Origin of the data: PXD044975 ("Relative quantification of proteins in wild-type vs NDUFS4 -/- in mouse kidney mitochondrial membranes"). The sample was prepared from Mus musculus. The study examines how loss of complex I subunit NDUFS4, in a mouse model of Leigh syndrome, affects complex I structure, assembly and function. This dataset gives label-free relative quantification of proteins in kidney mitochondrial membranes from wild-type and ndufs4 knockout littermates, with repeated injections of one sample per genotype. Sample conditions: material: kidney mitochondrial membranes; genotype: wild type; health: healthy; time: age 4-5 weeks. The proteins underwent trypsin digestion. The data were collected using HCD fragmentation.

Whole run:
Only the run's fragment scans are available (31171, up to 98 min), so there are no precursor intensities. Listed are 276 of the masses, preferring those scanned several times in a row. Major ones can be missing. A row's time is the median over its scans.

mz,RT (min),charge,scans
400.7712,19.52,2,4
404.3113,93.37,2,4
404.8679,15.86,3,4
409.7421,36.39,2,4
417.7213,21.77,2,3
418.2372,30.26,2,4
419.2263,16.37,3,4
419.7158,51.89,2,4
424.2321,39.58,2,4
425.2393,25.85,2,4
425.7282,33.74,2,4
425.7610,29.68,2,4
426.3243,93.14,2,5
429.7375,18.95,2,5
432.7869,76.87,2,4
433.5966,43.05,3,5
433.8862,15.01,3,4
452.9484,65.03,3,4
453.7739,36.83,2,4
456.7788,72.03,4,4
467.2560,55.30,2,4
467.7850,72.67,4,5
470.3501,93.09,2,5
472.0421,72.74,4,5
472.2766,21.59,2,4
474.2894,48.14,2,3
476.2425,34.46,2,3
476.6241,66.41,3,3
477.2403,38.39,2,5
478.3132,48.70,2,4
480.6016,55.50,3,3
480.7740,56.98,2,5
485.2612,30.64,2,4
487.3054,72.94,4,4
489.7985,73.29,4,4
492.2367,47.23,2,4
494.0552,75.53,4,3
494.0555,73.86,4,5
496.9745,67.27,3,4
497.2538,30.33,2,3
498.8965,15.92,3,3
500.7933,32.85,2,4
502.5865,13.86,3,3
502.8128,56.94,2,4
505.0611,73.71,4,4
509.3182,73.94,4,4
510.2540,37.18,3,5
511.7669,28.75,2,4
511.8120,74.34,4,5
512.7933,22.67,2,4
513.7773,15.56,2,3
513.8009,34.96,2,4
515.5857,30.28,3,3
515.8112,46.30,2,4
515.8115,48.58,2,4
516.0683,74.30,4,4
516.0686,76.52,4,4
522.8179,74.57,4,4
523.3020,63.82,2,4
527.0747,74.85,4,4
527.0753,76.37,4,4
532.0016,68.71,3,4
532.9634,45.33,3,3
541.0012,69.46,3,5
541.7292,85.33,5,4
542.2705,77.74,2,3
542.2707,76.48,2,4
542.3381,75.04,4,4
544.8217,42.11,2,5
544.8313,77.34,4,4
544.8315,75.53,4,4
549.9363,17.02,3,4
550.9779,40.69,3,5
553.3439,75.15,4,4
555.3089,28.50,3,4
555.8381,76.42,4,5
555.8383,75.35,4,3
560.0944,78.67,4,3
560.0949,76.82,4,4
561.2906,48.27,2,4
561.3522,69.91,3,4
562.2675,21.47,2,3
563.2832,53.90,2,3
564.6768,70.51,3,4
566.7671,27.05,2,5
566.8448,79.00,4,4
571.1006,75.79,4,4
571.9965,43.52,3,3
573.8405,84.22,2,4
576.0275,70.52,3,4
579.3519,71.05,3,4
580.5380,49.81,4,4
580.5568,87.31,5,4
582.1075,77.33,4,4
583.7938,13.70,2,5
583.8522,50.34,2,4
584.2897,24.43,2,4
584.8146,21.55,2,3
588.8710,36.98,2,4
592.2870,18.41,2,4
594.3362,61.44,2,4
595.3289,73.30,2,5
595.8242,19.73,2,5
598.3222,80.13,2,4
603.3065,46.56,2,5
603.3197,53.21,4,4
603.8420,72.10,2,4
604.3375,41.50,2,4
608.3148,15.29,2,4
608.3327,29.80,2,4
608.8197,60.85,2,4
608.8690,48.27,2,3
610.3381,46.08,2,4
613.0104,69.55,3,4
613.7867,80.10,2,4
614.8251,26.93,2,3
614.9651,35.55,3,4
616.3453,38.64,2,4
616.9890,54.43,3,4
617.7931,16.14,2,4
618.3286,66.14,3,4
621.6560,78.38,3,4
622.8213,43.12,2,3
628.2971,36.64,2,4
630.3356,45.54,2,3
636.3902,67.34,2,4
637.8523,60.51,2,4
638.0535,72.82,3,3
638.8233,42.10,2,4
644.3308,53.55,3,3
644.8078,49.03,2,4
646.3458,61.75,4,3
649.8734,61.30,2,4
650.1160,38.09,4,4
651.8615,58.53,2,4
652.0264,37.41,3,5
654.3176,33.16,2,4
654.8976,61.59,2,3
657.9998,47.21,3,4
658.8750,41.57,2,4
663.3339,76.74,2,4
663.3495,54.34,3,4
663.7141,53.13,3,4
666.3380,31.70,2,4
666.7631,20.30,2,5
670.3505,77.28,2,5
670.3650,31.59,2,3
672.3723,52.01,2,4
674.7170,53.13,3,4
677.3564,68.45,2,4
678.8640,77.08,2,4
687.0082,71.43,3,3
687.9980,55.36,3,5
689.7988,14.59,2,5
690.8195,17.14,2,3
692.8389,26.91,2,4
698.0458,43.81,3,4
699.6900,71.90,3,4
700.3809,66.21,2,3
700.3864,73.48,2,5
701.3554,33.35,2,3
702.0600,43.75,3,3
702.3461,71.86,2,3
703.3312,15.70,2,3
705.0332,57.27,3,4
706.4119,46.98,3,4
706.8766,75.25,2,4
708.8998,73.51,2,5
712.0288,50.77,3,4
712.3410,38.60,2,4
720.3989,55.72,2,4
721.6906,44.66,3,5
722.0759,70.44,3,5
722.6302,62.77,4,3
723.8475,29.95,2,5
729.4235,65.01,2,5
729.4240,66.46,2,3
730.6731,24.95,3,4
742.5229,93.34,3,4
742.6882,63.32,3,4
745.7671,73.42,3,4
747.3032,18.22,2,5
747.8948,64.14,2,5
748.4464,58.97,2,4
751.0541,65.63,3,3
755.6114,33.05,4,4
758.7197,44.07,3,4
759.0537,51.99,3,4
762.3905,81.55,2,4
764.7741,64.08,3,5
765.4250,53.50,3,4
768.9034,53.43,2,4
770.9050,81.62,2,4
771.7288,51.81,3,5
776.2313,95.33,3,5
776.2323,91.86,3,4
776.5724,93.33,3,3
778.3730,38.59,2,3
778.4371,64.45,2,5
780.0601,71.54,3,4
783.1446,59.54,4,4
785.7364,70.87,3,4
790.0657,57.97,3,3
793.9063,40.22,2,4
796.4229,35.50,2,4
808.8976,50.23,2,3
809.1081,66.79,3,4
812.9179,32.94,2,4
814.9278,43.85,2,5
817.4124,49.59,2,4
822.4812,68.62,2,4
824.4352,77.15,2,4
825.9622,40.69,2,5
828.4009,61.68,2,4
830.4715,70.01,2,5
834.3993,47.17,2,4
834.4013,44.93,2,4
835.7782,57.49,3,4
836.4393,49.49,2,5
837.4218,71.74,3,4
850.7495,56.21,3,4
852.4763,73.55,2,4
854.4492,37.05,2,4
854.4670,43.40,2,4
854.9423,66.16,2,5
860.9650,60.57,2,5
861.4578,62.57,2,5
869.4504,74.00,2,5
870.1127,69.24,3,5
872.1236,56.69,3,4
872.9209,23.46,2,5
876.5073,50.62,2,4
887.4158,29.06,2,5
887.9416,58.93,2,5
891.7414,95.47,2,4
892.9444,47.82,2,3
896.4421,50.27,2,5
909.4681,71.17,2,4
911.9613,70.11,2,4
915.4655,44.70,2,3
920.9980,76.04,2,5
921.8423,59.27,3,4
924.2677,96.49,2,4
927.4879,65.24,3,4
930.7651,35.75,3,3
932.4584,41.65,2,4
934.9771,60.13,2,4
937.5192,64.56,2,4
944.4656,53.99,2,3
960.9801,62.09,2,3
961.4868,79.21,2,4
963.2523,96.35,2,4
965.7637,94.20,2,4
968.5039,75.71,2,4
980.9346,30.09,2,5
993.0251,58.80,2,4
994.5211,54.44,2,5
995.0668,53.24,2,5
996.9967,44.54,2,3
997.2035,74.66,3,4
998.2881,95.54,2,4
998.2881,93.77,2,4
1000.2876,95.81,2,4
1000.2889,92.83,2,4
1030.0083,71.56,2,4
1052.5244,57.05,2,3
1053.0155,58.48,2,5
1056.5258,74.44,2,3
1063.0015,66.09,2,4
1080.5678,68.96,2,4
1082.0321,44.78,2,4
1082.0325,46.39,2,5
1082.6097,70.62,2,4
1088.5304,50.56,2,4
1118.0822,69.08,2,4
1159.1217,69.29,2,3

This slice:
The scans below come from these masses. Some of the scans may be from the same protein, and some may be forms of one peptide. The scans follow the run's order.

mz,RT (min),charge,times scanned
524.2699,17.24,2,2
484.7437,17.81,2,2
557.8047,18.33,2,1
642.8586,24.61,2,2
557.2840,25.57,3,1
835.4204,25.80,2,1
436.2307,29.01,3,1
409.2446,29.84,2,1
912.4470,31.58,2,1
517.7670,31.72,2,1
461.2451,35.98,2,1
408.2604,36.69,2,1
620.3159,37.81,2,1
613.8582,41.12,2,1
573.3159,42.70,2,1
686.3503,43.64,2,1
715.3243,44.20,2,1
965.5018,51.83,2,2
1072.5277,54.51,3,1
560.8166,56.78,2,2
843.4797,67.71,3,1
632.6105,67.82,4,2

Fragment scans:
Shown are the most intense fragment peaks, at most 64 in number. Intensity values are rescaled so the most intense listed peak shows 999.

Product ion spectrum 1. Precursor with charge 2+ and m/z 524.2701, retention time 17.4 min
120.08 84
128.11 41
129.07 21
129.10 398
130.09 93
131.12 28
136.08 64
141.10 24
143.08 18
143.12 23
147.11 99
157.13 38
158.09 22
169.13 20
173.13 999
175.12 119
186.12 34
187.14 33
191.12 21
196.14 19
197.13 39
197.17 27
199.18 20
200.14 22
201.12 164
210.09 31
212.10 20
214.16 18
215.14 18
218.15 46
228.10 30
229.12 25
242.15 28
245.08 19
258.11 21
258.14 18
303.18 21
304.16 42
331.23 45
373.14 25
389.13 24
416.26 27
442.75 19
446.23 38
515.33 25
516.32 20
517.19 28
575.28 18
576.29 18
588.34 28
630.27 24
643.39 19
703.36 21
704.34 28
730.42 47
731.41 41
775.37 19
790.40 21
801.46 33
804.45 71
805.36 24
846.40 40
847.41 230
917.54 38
What each peak is: a2 173.13 | y1-H2O 129.10 | y8 847.41 | b2 201.12 | y1 147.11 | y1-NH3 130.09 | y2 218.15 | y3 331.23 | QI internal 242.15 | y5 588.34 | DEQ internal 373.14 | GSDE internal 389.13 | y2-H2O 200.14 | y7 790.40 | EQ internal 258.11 | y6 703.36 | DE internal 245.08 | b3 258.14 | QI-CO internal 214.16
Proposed peptide: SLGSDEQIAK (near certain)
Source protein: Peroxisomal acyl-coenzyme A oxidase 2 (Acox2, Q9QXD1)

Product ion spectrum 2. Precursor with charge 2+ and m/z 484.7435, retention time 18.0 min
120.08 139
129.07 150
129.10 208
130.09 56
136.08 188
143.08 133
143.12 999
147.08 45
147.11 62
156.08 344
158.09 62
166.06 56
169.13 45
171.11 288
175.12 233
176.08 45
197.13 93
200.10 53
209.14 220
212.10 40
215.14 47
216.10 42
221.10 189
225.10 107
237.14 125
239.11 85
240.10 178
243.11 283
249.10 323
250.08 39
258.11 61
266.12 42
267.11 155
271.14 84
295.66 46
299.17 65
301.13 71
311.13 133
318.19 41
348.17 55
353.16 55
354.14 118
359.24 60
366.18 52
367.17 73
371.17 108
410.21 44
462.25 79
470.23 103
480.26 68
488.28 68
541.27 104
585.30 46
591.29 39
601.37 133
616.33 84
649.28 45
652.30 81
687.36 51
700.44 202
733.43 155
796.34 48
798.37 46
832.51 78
What each peak is: a2 143.12 | y1 156.08 | b2 171.11 | y2 243.11 | y3-NH3 354.14 | y3 371.17 | y2-H2O 225.10 | y5 541.27 | y4 470.23 | y5 2+ 271.14 | y6-NH3 652.30 | QAV internal 299.17 | y3-H2O 353.16 | y7 798.37
Proposed peptide: GIEQAVQSH (near certain)
Source protein: MICOS complex subunit Mic60 (Immt, Q8CAQ8)

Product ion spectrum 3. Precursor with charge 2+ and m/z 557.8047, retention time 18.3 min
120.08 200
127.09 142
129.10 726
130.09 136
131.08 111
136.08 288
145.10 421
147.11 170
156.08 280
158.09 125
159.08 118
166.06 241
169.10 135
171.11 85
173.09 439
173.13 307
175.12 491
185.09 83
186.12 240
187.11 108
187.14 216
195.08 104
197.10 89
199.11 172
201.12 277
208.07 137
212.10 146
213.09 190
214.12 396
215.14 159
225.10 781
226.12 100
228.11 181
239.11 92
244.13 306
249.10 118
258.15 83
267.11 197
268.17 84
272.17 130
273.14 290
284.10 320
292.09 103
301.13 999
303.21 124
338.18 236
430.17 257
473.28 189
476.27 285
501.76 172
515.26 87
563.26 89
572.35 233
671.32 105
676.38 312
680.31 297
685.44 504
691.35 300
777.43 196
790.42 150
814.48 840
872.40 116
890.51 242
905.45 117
What each peak is: b2 301.13 | y7 814.48 | y6 685.44 | y1 175.12 | a2 273.14 | imm Y 136.08 | y8 2+ 476.27 | b3 430.17 | y5 572.35 | y4 473.28 | y1-NH3 158.09
Proposed peptide: YHELVVQAR (near certain)
Source protein: MICOS complex subunit Mic60 (Immt, Q8CAQ8)

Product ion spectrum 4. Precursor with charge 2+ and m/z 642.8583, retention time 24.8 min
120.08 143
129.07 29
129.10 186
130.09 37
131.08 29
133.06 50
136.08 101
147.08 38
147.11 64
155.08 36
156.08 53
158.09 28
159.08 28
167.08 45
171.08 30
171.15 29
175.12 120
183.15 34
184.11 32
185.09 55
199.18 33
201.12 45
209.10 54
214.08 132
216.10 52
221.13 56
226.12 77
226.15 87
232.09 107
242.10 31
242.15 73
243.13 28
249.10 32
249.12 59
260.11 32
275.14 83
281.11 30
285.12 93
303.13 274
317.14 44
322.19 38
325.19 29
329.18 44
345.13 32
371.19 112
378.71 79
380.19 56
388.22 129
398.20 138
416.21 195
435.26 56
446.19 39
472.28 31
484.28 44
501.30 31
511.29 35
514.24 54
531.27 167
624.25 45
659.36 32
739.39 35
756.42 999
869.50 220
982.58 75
What each peak is: y6 756.42 | b4 303.13 | y7 869.50 | b5 416.21 | y4 531.27 | b5-H2O 398.20 | b3-H2O 214.08 | a5 388.22 | y1 175.12 | b3 232.09 | b4-H2O 285.12 | PK internal 226.15 | a4 275.14 | y6 2+ 378.71 | PQ internal 226.12 | y8 982.58 | GAL internal 242.15 | y7 2+ 435.26 | y4-NH3 514.24 | SGA internal 216.10 | SGAL internal 329.18 | a2 147.08 | b6-H2O 511.29 | y6-NH3 739.39 | QM internal 260.11 | y5 659.36 | GA internal 129.07 | y1-NH3 158.09
Proposed peptide: SSGALLPKPQMR (near certain)
Source protein: Cytochrome c oxidase subunit 6C (Cox6c, Q9CPQ1)

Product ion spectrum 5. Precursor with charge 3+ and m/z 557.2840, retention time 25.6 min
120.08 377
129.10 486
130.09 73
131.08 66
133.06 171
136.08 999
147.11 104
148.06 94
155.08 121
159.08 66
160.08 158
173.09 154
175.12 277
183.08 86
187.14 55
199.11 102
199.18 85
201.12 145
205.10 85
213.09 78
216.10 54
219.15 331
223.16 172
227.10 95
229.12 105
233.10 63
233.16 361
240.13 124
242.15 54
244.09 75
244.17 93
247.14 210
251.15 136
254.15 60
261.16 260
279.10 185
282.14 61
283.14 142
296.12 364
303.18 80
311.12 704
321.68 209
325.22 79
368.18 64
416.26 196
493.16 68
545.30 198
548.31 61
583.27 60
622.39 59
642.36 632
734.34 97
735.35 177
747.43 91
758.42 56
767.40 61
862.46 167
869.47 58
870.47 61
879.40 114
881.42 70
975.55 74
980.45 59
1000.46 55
What each peak is: y5 642.36 | y1 175.12 | y5 2+ 321.68 | y4 545.30 | y3 416.26 | a2 173.09 | b2-H2O 183.08 | y2 303.18 | b3-H2O 282.14 | y8 1000.46
Proposed peptide: EAVEKLDNEPEIQR (very likely)
Source protein: Peroxisomal acyl-coenzyme A oxidase 2 (Acox2, Q9QXD1)

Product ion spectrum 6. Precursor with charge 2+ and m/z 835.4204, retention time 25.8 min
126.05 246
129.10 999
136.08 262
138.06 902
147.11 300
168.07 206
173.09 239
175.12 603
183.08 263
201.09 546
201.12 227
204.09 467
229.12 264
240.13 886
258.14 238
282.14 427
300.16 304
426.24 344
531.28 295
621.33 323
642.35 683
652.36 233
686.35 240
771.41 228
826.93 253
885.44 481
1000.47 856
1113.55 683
The same neutral mass as scan 5, in a different charge state and at about the same time. Shared peaks include that scan's y1, y5 and y8.
What each peak is: EK-H2O internal 240.13 | y8 1000.47 | y5 642.35 | y9 1113.55 | y1 175.12 | b2 201.09 | y7 885.44 | b3-H2O 282.14 | y10 2+ 621.33 | b3 300.16 | VE internal 229.12 | b2-H2O 183.08 | p-NH3 2+ 826.93 | a2 173.09 | EK internal 258.14 | b6-H2O 652.36 | y6 771.41 | VE-CO internal 201.12
Proposed peptide: EAVEKLDNEPEIQR (near certain)
Source protein: Peroxisomal acyl-coenzyme A oxidase 2 (Acox2, Q9QXD1)

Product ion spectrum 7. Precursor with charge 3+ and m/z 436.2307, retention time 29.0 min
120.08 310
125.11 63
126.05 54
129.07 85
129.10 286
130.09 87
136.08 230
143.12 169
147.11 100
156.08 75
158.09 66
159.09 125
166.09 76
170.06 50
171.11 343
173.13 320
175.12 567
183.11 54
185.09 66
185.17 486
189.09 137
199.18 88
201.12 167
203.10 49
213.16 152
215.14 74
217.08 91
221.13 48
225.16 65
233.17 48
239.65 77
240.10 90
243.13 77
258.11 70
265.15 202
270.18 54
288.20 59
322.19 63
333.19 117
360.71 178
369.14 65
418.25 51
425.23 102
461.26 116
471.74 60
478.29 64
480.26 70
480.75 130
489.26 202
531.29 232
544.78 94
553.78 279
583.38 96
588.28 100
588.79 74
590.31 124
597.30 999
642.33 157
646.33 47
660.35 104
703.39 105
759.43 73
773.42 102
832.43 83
What each peak is: y9 2+ 597.30 | y1 175.12 | a2 173.13 | imm F 120.08 | y8 2+ 553.78 | y7 2+ 489.26 | y5 2+ 360.71 | b2 201.12 | SE-CO internal 189.09 | y7-NH3 2+ 480.75 | y4-NH3 590.31 | y3-NH3 461.26 | y5-NH3 703.39 | y6 2+ 425.23 | y8-H2O 2+ 544.78 | SE internal 217.08 | EQ-H2O internal 240.10 | y6-NH3 832.43 | y3 2+ 239.65 | EL internal 243.13 | EL-CO internal 215.14 | EQ internal 258.11 | y7-H2O 2+ 480.26 | y1-NH3 158.09 | y3 478.29 | b2-H2O 183.11
Proposed peptide: LSEQELEFRR (near certain)
Source protein: MICOS complex subunit Mic60 (Immt, Q8CAQ8)

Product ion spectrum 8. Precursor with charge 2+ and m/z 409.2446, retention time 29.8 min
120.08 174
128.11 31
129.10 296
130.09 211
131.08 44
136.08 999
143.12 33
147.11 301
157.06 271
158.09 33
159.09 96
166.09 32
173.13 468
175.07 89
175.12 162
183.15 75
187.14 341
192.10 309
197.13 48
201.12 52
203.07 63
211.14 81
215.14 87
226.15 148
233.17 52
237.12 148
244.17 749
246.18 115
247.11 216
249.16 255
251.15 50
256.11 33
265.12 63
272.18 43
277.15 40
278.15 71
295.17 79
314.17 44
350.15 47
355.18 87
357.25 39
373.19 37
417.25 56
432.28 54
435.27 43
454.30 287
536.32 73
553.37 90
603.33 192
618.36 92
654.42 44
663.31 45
What each peak is: imm Y 136.08 | y2 244.17 | TV-CO internal 173.13 | y1 147.11 | y1-H2O 129.10 | y4 454.30 | b2-H2O 247.11 | y1-NH3 130.09 | y2-H2O 226.15 | a2 237.12 | y5 553.37 | PL internal 211.14 | PL-CO internal 183.15 | b2 265.12 | TV internal 201.12 | VP internal 197.13 | y6 654.42 | y3 357.25
Proposed peptide: YTVPLPK (near certain)
Source protein: MICOS complex subunit Mic60 (Immt, Q8CAQ8)

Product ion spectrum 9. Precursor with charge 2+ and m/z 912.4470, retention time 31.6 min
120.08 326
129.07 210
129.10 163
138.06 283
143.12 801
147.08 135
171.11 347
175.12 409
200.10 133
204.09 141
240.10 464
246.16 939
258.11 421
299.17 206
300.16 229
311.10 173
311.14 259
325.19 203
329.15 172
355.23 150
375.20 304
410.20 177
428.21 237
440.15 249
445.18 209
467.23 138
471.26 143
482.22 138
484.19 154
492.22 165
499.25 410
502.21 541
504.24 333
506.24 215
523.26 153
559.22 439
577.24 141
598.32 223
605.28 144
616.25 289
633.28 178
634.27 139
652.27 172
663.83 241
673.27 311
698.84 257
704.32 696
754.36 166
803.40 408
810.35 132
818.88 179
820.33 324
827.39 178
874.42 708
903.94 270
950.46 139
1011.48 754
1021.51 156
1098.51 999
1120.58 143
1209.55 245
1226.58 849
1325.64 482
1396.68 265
Against scan 2, the neutral mass is about 855.41 Da heavier. Shared peaks include scan 2's b2. Moved by the same mass: scan 2's y1 to 1011.48 (y9 here), y2 to 1098.51 (y10 here), y3 to 1226.58 (y11 here), y4 to 1325.64 (y12 here), y5 to 1396.68 (y13 here).
What each peak is: y10 1098.51 | y2 246.16 | y11 1226.58 | a2 143.12 | y9 1011.48 | y8 874.42 | y6 704.32 | y12 1325.64 | EQ-H2O internal 240.10 | EQ internal 258.11 | b5 499.25 | y1 175.12 | b2 171.11 | y4 504.24 | y3 375.20 | p-NH3 2+ 903.94 | y13 1396.68 | EQA-H2O internal 311.14 | y13 2+ 698.84 | y11-NH3 1209.55 | b4 428.21 | b3 300.16 | b6 598.32 | y9 2+ 506.24 | QAV internal 299.17 | y15-NH3 2+ 818.88 | y5 633.28 | y15 2+ 827.39 | b4-H2O 410.20 | EQA internal 329.15 | y14-NH3 2+ 754.36 | b10 1021.51 | y11-NH3 2+ 605.28 | a5 471.26 | b11 1120.58 | b9 950.46 | b5-NH3 482.22 | b9-NH3 2+ 467.23 | QA internal 200.10
Proposed peptide: GIEQAVQSHAVAEEEAR (near certain)
Source protein: MICOS complex subunit Mic60 (Immt, Q8CAQ8)

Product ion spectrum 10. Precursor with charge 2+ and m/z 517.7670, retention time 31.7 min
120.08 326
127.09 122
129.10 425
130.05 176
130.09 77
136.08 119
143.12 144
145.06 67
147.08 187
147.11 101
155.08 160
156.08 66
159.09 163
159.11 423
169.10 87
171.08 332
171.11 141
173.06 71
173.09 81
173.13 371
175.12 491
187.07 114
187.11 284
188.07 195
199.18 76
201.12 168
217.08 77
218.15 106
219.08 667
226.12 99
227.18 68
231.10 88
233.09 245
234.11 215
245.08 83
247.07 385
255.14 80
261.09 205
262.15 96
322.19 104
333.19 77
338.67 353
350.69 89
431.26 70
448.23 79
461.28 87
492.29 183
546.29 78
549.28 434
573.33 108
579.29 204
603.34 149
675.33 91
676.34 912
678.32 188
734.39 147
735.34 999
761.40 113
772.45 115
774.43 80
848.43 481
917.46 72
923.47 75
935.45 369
What each peak is: y6 735.34 | y1 175.12 | y7 848.43 | y4 549.28 | a2 159.11 | y8 935.45 | b2 187.11 | y5 678.32 | imm W 159.09 | y2 262.15 | b2-H2O 169.10 | y3 448.23
Proposed peptide: VSLGETWSR (near certain)
Source protein: Peroxisomal acyl-coenzyme A oxidase 2 (Acox2, Q9QXD1)

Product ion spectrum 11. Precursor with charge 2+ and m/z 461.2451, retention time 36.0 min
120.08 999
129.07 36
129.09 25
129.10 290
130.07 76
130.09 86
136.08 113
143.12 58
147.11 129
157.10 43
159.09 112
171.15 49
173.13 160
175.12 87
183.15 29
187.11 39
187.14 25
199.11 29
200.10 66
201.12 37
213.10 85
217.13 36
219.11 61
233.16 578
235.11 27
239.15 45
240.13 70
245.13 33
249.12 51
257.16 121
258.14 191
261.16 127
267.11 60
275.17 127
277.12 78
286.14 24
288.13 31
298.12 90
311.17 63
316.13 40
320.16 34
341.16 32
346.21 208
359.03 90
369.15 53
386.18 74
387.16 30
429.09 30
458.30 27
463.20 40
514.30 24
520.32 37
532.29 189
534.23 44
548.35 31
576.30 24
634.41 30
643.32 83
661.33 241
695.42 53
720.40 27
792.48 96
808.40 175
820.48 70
What each peak is: imm F 120.08 | a2 233.16 | y1-H2O 129.10 | y5 661.33 | y3 346.21 | y2-NH3 258.14 | y4 532.29 | y6 808.40 | y1 147.11 | b2 261.16 | y2 275.17 | y2-H2O 257.16 | imm W 159.09 | EW-H2O internal 298.12 | y1-NH3 130.09 | y5-H2O 643.32 | FE internal 277.12 | WAQ internal 386.18 | AQ internal 200.10 | EWA-H2O internal 369.15 | FE-CO internal 249.12 | FEW internal 463.20 | EW internal 316.13 | EW-CO internal 288.13 | EWA internal 387.16
Proposed peptide: LFEWAQK (near certain)
Source protein: Peroxisomal acyl-coenzyme A oxidase 2 (Acox2, Q9QXD1)

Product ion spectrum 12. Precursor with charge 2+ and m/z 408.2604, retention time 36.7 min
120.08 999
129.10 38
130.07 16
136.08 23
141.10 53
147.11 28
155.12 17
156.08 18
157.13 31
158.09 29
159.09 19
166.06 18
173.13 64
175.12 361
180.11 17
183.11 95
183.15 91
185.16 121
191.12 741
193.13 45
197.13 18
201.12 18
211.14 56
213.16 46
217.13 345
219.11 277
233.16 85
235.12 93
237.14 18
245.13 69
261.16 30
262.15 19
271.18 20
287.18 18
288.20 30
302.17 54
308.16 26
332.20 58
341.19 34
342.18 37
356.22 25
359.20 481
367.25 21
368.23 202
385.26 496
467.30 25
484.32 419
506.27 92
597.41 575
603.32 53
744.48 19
What each peak is: imm F 120.08 | a2 191.12 | y5 597.41 | y3 385.26 | y4 484.32 | y1 175.12 | b2 219.11 | y3-NH3 368.23 | IV-CO internal 185.16 | PI-CO internal 183.15 | FI-CO internal 233.16 | b3 332.20 | PI internal 211.14 | IV internal 213.16 | FI internal 261.16 | y2 288.20 | y1-NH3 158.09 | y4-NH3 467.30 | y3-H2O 367.25 | y2-NH3 271.18 | y6 744.48 | VP internal 197.13
Proposed peptide: AFIVPIR (near certain)
Source protein: Peroxisomal acyl-coenzyme A oxidase 2 (Acox2, Q9QXD1)

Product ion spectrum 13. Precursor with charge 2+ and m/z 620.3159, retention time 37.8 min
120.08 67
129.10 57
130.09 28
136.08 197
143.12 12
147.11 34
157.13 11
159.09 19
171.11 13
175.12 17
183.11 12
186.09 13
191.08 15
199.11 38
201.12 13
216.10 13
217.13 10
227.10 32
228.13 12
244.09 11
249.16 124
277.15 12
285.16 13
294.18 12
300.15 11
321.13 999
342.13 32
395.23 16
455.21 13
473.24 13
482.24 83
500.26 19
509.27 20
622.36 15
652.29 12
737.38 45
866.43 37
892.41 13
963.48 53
What each peak is: imm Y 136.08 | a2 249.16 | y8 2+ 482.24 | imm F 120.08 | y1-H2O 129.10 | y8 963.48 | y6 737.38 | y7 866.43 | y1 147.11 | PED internal 342.13 | y1-NH3 130.09 | y4 509.27 | y3 395.23 | y5 622.36 | y8-H2O 2+ 473.24 | PEDI internal 455.21 | y2 294.18 | b2 277.15
Proposed peptide: LYPEDINTFK (near certain)
Source protein: MICOS complex subunit Mic60 (Immt, Q8CAQ8)

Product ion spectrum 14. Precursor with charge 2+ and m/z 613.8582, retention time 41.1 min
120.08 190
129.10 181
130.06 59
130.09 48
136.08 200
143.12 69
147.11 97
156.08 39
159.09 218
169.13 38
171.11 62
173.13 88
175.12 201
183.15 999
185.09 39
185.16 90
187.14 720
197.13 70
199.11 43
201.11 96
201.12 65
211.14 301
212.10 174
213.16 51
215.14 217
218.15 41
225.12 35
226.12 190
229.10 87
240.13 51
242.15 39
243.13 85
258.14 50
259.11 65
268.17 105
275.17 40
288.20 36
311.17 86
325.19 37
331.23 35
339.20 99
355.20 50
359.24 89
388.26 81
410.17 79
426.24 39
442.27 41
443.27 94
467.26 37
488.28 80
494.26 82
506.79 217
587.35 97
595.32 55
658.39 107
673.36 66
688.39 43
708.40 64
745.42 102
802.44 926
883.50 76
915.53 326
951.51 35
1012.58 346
What each peak is: IP-CO internal 183.15 | y8 802.44 | a2 187.14 | y10 1012.58 | y9 915.53 | IP internal 211.14 | b2 215.14 | y10 2+ 506.79 | y1 175.12 | y6 658.39 | PLG internal 268.17 | y7 745.42 | y5 587.35 | y3 359.24 | y4 488.28 | b2-H2O 197.13 | LG-CO internal 143.12 | LG internal 171.11 | LGS-H2O internal 240.13 | PLGS internal 355.20 | LGS internal 258.14 | PLGSA internal 426.24 | y2 288.20
Proposed peptide: TIPLGSAVEAIR (near certain)
Source protein: MICOS complex subunit Mic60 (Immt, Q8CAQ8)

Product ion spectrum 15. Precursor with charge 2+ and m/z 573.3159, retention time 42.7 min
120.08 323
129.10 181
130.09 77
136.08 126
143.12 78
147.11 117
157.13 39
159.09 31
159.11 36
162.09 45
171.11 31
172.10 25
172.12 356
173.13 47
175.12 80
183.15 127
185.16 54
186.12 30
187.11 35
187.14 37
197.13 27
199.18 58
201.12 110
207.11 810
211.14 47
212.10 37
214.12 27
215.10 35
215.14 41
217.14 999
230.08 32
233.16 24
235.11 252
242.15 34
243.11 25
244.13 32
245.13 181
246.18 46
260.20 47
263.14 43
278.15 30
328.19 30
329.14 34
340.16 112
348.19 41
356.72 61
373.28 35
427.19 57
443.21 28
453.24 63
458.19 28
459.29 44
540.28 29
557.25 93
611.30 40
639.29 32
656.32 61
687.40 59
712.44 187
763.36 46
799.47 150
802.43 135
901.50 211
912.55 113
What each peak is: a2 217.14 | y8 901.50 | b2 245.13 | y1-H2O 129.10 | y7 802.43 | y1 147.11 | y1-NH3 130.09 | y6 687.40 | y2 246.18 | y4 459.29 | DNV internal 329.14 | IVD internal 328.19 | VDLD internal 443.21 | DLDN internal 458.19
Proposed peptide: MIVDLDNVVK (near certain)
Source protein: MICOS complex subunit Mic60 (Immt, Q8CAQ8)

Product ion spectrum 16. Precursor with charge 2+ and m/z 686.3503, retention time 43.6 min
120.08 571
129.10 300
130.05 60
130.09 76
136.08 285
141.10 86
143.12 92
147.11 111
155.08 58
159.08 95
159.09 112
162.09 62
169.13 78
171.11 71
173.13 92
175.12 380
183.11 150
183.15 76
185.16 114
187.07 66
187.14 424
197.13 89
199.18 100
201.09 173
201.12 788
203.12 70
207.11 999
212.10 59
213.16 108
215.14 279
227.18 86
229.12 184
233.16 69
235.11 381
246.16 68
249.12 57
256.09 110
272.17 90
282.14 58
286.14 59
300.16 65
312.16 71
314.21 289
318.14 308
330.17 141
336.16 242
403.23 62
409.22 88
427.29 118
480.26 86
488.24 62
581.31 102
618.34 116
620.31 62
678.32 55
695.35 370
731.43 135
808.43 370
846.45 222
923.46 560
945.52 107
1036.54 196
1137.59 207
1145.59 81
What each peak is: a2 207.11 | LD-CO internal 201.12 | imm F 120.08 | y8 923.46 | TL-CO internal 187.14 | b2 235.11 | y1 175.12 | y6 695.35 | y7 808.43 | b3-H2O 318.14 | imm Y 136.08 | TL internal 215.14 | b3 336.16 | y10 1137.59 | y9 1036.54 | LD internal 229.12 | TLD internal 330.17 | y5 581.31 | TL-H2O internal 197.13 | y3 409.22 | y4 480.26 | TLD-H2O internal 312.16 | y2 246.16 | FT internal 249.12 | y6-NH3 678.32
Proposed peptide: SFTLDINTAYAR (near certain)
Source protein: MICOS complex subunit Mic60 (Immt, Q8CAQ8)

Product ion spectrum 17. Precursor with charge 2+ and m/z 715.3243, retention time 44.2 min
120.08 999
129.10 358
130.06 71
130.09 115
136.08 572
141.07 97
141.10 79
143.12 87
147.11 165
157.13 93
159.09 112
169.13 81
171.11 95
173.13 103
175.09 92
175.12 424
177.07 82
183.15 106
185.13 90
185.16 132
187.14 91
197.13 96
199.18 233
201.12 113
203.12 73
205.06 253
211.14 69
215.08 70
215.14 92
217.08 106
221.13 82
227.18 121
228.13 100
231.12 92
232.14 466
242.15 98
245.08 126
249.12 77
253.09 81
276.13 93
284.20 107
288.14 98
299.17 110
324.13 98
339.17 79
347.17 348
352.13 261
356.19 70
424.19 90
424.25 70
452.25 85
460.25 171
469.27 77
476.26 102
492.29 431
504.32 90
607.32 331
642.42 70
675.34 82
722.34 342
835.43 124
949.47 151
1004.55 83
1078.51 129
What each peak is: imm F 120.08 | y4 492.29 | y1 175.12 | y6 722.34 | y5 607.32 | b3 352.13 | b2 205.06 | y8 949.47 | y9 1078.51 | y7 835.43 | b3-CH4SO 288.14 | b2-CH4SO 141.07 | a2 177.07
Proposed peptide: M(+15.99)GFENIDN(+0.98)GFLR (near certain)
Source protein: Peroxisomal acyl-coenzyme A oxidase 2 (Acox2, Q9QXD1)

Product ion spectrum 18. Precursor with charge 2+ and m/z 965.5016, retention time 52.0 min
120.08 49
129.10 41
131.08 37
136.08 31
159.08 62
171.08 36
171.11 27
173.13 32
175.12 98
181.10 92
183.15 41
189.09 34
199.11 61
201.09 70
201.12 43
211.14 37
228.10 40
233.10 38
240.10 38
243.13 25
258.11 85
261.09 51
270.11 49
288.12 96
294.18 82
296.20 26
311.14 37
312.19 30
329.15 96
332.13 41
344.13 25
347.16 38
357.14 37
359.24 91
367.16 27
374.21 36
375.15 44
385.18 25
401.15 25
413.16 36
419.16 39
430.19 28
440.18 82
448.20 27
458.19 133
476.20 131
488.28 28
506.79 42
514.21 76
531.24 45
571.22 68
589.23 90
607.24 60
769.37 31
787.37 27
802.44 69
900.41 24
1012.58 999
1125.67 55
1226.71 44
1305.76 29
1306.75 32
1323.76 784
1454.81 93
Relative to scan 14, this peptide measures about 703.29 Da heavier. The peaks in common include that scan's y1, y3, y4, y8, y10 and y10 2+.
What each peak is: y10 1012.58 | y13 1323.76 | b5-H2O 458.19 | b5 476.20 | y1 175.12 | b4-H2O 329.15 | SAE internal 288.12 | y14 1454.81 | PT-H2O internal 181.10 | y3 359.24 | b6-H2O 589.23 | b3-H2O 258.11 | PTI-H2O internal 294.18 | AE internal 201.09 | y8 802.44 | SA internal 159.08 | PT internal 199.11 | b6 607.24 | y11 1125.67 | EM internal 261.09 | SAE-H2O internal 270.11 | SSAE internal 375.15 | y12 1226.71 | y10 2+ 506.79 | AEM internal 332.13 | IP-CO internal 183.15 | SAEM internal 419.16 | EM-CO internal 233.10 | b4 347.16 | SA-CO internal 131.08 | IP internal 211.14 | b2-H2O 171.08 | b2 189.09 | y13-H2O isotope 1306.75 | PTI internal 312.19 | y13-H2O 1305.76 | y4 488.28 | a5 448.20 | LG internal 171.11 | b9-H2O 900.41
Proposed peptide: TSSAEMPTIPLGSAVEAIR (near certain)
Source protein: MICOS complex subunit Mic60 (Immt, Q8CAQ8)

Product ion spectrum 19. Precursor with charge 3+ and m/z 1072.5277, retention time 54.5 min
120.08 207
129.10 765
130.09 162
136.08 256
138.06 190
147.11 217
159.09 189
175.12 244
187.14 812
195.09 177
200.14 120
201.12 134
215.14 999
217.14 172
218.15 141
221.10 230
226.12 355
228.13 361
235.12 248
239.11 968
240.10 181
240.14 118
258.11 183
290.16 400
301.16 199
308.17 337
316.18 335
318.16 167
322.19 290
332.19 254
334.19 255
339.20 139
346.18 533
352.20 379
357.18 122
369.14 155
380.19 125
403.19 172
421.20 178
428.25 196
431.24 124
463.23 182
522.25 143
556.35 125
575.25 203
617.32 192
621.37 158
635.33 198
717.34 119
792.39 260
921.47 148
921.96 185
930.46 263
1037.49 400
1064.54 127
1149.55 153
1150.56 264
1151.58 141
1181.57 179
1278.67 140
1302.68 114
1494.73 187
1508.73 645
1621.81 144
What each peak is: y8 1037.49 | b2 228.13 | y3 2+ 226.12 | y2 322.19 | imm Y 136.08 | y1 175.12 | imm F 120.08 | y12 1494.73 | y10 1278.67 | b3 357.18 | a2 200.14
Proposed peptide: VQEQELKYEFEQGLSEKLSEQELEFR (very likely)
Source protein: MICOS complex subunit Mic60 (Immt, Q8CAQ8)

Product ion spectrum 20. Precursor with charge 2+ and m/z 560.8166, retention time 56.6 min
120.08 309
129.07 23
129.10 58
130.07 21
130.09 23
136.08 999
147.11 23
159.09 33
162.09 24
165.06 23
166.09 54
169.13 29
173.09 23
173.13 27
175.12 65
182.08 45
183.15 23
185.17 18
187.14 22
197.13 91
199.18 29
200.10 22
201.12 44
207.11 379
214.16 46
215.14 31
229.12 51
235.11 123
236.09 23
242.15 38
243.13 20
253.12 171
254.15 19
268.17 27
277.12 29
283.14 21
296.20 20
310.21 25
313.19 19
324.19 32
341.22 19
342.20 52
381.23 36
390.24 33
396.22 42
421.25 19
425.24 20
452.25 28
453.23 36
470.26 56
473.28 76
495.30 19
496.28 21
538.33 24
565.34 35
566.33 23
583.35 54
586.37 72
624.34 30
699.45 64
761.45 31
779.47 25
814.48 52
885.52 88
What each peak is: imm Y 136.08 | y2 253.12 | y2-H2O 235.11 | b4 470.26 | b5 583.35 | IVE internal 342.20 | a2 214.16 | b2 242.15 | b4-NH3 453.23 | b5-H2O 565.34 | b3-NH3 324.19 | b4-H2O 452.25 | b7-H2O 779.47 | b5-NH3 566.33 | b3 341.22
Proposed peptide: QIVEILTAYA (near certain)
Source protein: MICOS complex subunit Mic60 (Immt, Q8CAQ8)

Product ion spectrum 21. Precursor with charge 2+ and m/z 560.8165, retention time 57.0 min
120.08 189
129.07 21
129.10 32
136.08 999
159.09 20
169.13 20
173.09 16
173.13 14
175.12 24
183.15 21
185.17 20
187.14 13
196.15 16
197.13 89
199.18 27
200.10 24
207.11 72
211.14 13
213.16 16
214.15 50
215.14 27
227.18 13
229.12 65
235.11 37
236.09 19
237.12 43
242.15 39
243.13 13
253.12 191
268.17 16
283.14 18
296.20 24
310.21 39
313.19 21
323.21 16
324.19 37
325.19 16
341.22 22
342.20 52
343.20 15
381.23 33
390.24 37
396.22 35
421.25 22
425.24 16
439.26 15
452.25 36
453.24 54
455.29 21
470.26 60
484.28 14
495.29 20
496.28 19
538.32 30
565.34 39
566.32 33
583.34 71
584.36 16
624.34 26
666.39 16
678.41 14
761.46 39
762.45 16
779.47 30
Same precursor as scan 20 and at about the same time. Recurring here: scan 20's b2, b3, b4, b5 and y2.
What each peak is: imm Y 136.08 | y2 253.12 | LT-H2O internal 197.13 | b5 583.34 | VE internal 229.12 | b4 470.26 | b4-NH3 453.24 | IVE internal 342.20 | a2 214.15 | b5-H2O 565.34 | b2 242.15 | y2-H2O 235.11 | b3-NH3 324.19 | b4-H2O 452.25 | b7-H2O 779.47 | IL-CO internal 199.18 | LT internal 215.14 | b3 341.22 | IVEI internal 455.29 | IV-CO internal 185.17 | b3-H2O 323.21 | TA internal 173.09 | IV internal 213.16 | IL internal 227.18 | EI internal 243.13 | LT-CO internal 187.14
Proposed peptide: QIVEILTAYA (near certain)
Source protein: MICOS complex subunit Mic60 (Immt, Q8CAQ8)

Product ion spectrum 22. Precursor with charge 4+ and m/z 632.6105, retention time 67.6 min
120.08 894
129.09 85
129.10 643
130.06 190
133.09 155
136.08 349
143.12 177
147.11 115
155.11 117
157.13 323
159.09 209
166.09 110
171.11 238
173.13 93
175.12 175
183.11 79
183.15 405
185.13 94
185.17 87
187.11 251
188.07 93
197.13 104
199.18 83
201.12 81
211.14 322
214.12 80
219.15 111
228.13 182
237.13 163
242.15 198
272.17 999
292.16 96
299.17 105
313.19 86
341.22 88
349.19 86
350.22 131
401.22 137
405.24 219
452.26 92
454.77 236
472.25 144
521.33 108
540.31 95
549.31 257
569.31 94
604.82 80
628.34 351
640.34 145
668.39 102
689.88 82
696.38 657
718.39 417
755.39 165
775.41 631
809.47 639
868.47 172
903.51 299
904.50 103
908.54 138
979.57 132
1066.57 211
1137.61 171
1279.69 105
What each peak is: y2 272.17 | imm F 120.08 | b7 696.38 | b8 809.47 | y7 775.41 | y14 2+ 718.39 | y6 628.34 | imm Y 136.08 | IA-CO internal 157.13 | y8 903.51 | VA internal 171.11 | b9 2+ 454.77 | b8 2+ 405.24 | y9 1066.57 | IAG internal 242.15 | GVA internal 228.13 | VA-CO internal 143.12 | y1 175.12 | y10 1137.61 | b2 237.13 | y12 2+ 640.34 | y4 472.25 | b9 908.54 | y3 401.22 | b10 979.57 | b3 350.22 | GVAA internal 299.17 | y12 1279.69 | a7 668.39 | YK internal 292.16 | y10 2+ 569.31 | IA internal 185.13 | y8 2+ 452.26 | VALG internal 341.22 | IAGA internal 313.19 | y13 2+ 689.88 | AAA internal 214.12 | y11 2+ 604.82
Proposed peptide: VHIAGAFIVALGVAAAYKFGVAEPR (near certain)
Source protein: Cytochrome c oxidase subunit 6C (Cox6c, Q9CPQ1)

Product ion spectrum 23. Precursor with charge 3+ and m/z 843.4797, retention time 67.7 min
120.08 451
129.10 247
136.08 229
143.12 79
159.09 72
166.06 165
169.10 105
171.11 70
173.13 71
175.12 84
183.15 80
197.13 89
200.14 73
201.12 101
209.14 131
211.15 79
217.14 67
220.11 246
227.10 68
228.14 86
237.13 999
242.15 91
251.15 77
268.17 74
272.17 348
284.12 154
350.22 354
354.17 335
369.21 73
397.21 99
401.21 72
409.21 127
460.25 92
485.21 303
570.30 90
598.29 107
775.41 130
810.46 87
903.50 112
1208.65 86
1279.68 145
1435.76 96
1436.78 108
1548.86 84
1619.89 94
What each peak is: b2 237.13 | imm F 120.08 | b3 350.22 | y2 272.17 | imm Y 136.08 | y12 1279.68 | a2 209.14 | y7 775.41 | y8 903.50 | y14 isotope 1436.78 | VAEP internal 397.21 | y14 1435.76 | y16 1619.89 | IAG internal 242.15 | y11 1208.65 | GVA internal 228.14 | y15 1548.86 | y1 175.12 | VA-CO internal 143.12 | HI internal 251.15 | y3 401.21 | VA internal 171.11 | EP internal 227.10
Proposed peptide: VHIAGAFIVALGVAAAYKFGVAEPR isolated at M+1 (near certain)
Source protein: Cytochrome c oxidase subunit 6C (Cox6c, Q9CPQ1)

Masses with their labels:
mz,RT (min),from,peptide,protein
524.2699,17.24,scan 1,SLGSDEQIAK,Acox2
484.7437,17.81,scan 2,GIEQAVQSH,Immt
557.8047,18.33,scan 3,YHELVVQAR,Immt
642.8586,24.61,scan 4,SSGALLPKPQMR,Cox6c
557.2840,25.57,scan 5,EAVEKLDNEPEIQR,Acox2
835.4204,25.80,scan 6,EAVEKLDNEPEIQR,Acox2
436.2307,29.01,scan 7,LSEQELEFRR,Immt
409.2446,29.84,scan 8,YTVPLPK,Immt
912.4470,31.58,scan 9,GIEQAVQSHAVAEEEAR,Immt
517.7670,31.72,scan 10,VSLGETWSR,Acox2
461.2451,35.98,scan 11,LFEWAQK,Acox2
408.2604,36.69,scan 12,AFIVPIR,Acox2
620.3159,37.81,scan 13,LYPEDINTFK,Immt
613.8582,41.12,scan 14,TIPLGSAVEAIR,Immt
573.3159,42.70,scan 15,MIVDLDNVVK,Immt
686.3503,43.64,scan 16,SFTLDINTAYAR,Immt
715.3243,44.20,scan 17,M(+15.99)GFENIDN(+0.98)GFLR,Acox2
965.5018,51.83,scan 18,TSSAEMPTIPLGSAVEAIR,Immt
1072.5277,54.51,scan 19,VQEQELKYEFEQGLSEKLSEQELEFR,Immt
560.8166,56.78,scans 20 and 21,QIVEILTAYA,Immt
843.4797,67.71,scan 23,VHIAGAFIVALGVAAAYKFGVAEPR isolated at M+1,Cox6c
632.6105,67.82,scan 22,VHIAGAFIVALGVAAAYKFGVAEPR,Cox6c

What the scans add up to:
- Scans 1, 5, 6, 10, 11, 12 and 17: 6 peptides of Peroxisomal acyl-coenzyme A oxidase 2 (Acox2, Q9QXD1). These scans cover residues 8-16, 128-137, 219-225, 245-256, 557-570 and 649-655 of its 681 residues.
- Scans 2, 3, 7, 8, 9, 13, 14, 15, 16, 18, 19, 20 and 21: 12 peptides of MICOS complex subunit Mic60 (Immt, Q8CAQ8). These scans cover residues 95-101, 333-342, 357-365, 499-525, 533-544, 547-563, 581-599, 679-688 and 735-744 of its 757 residues.
- Scans 4, 22 and 23: 2 peptides of Cytochrome c oxidase subunit 6C (Cox6c, Q9CPQ1). These scans cover residues 2-13 and 22-46 of its 76 residues.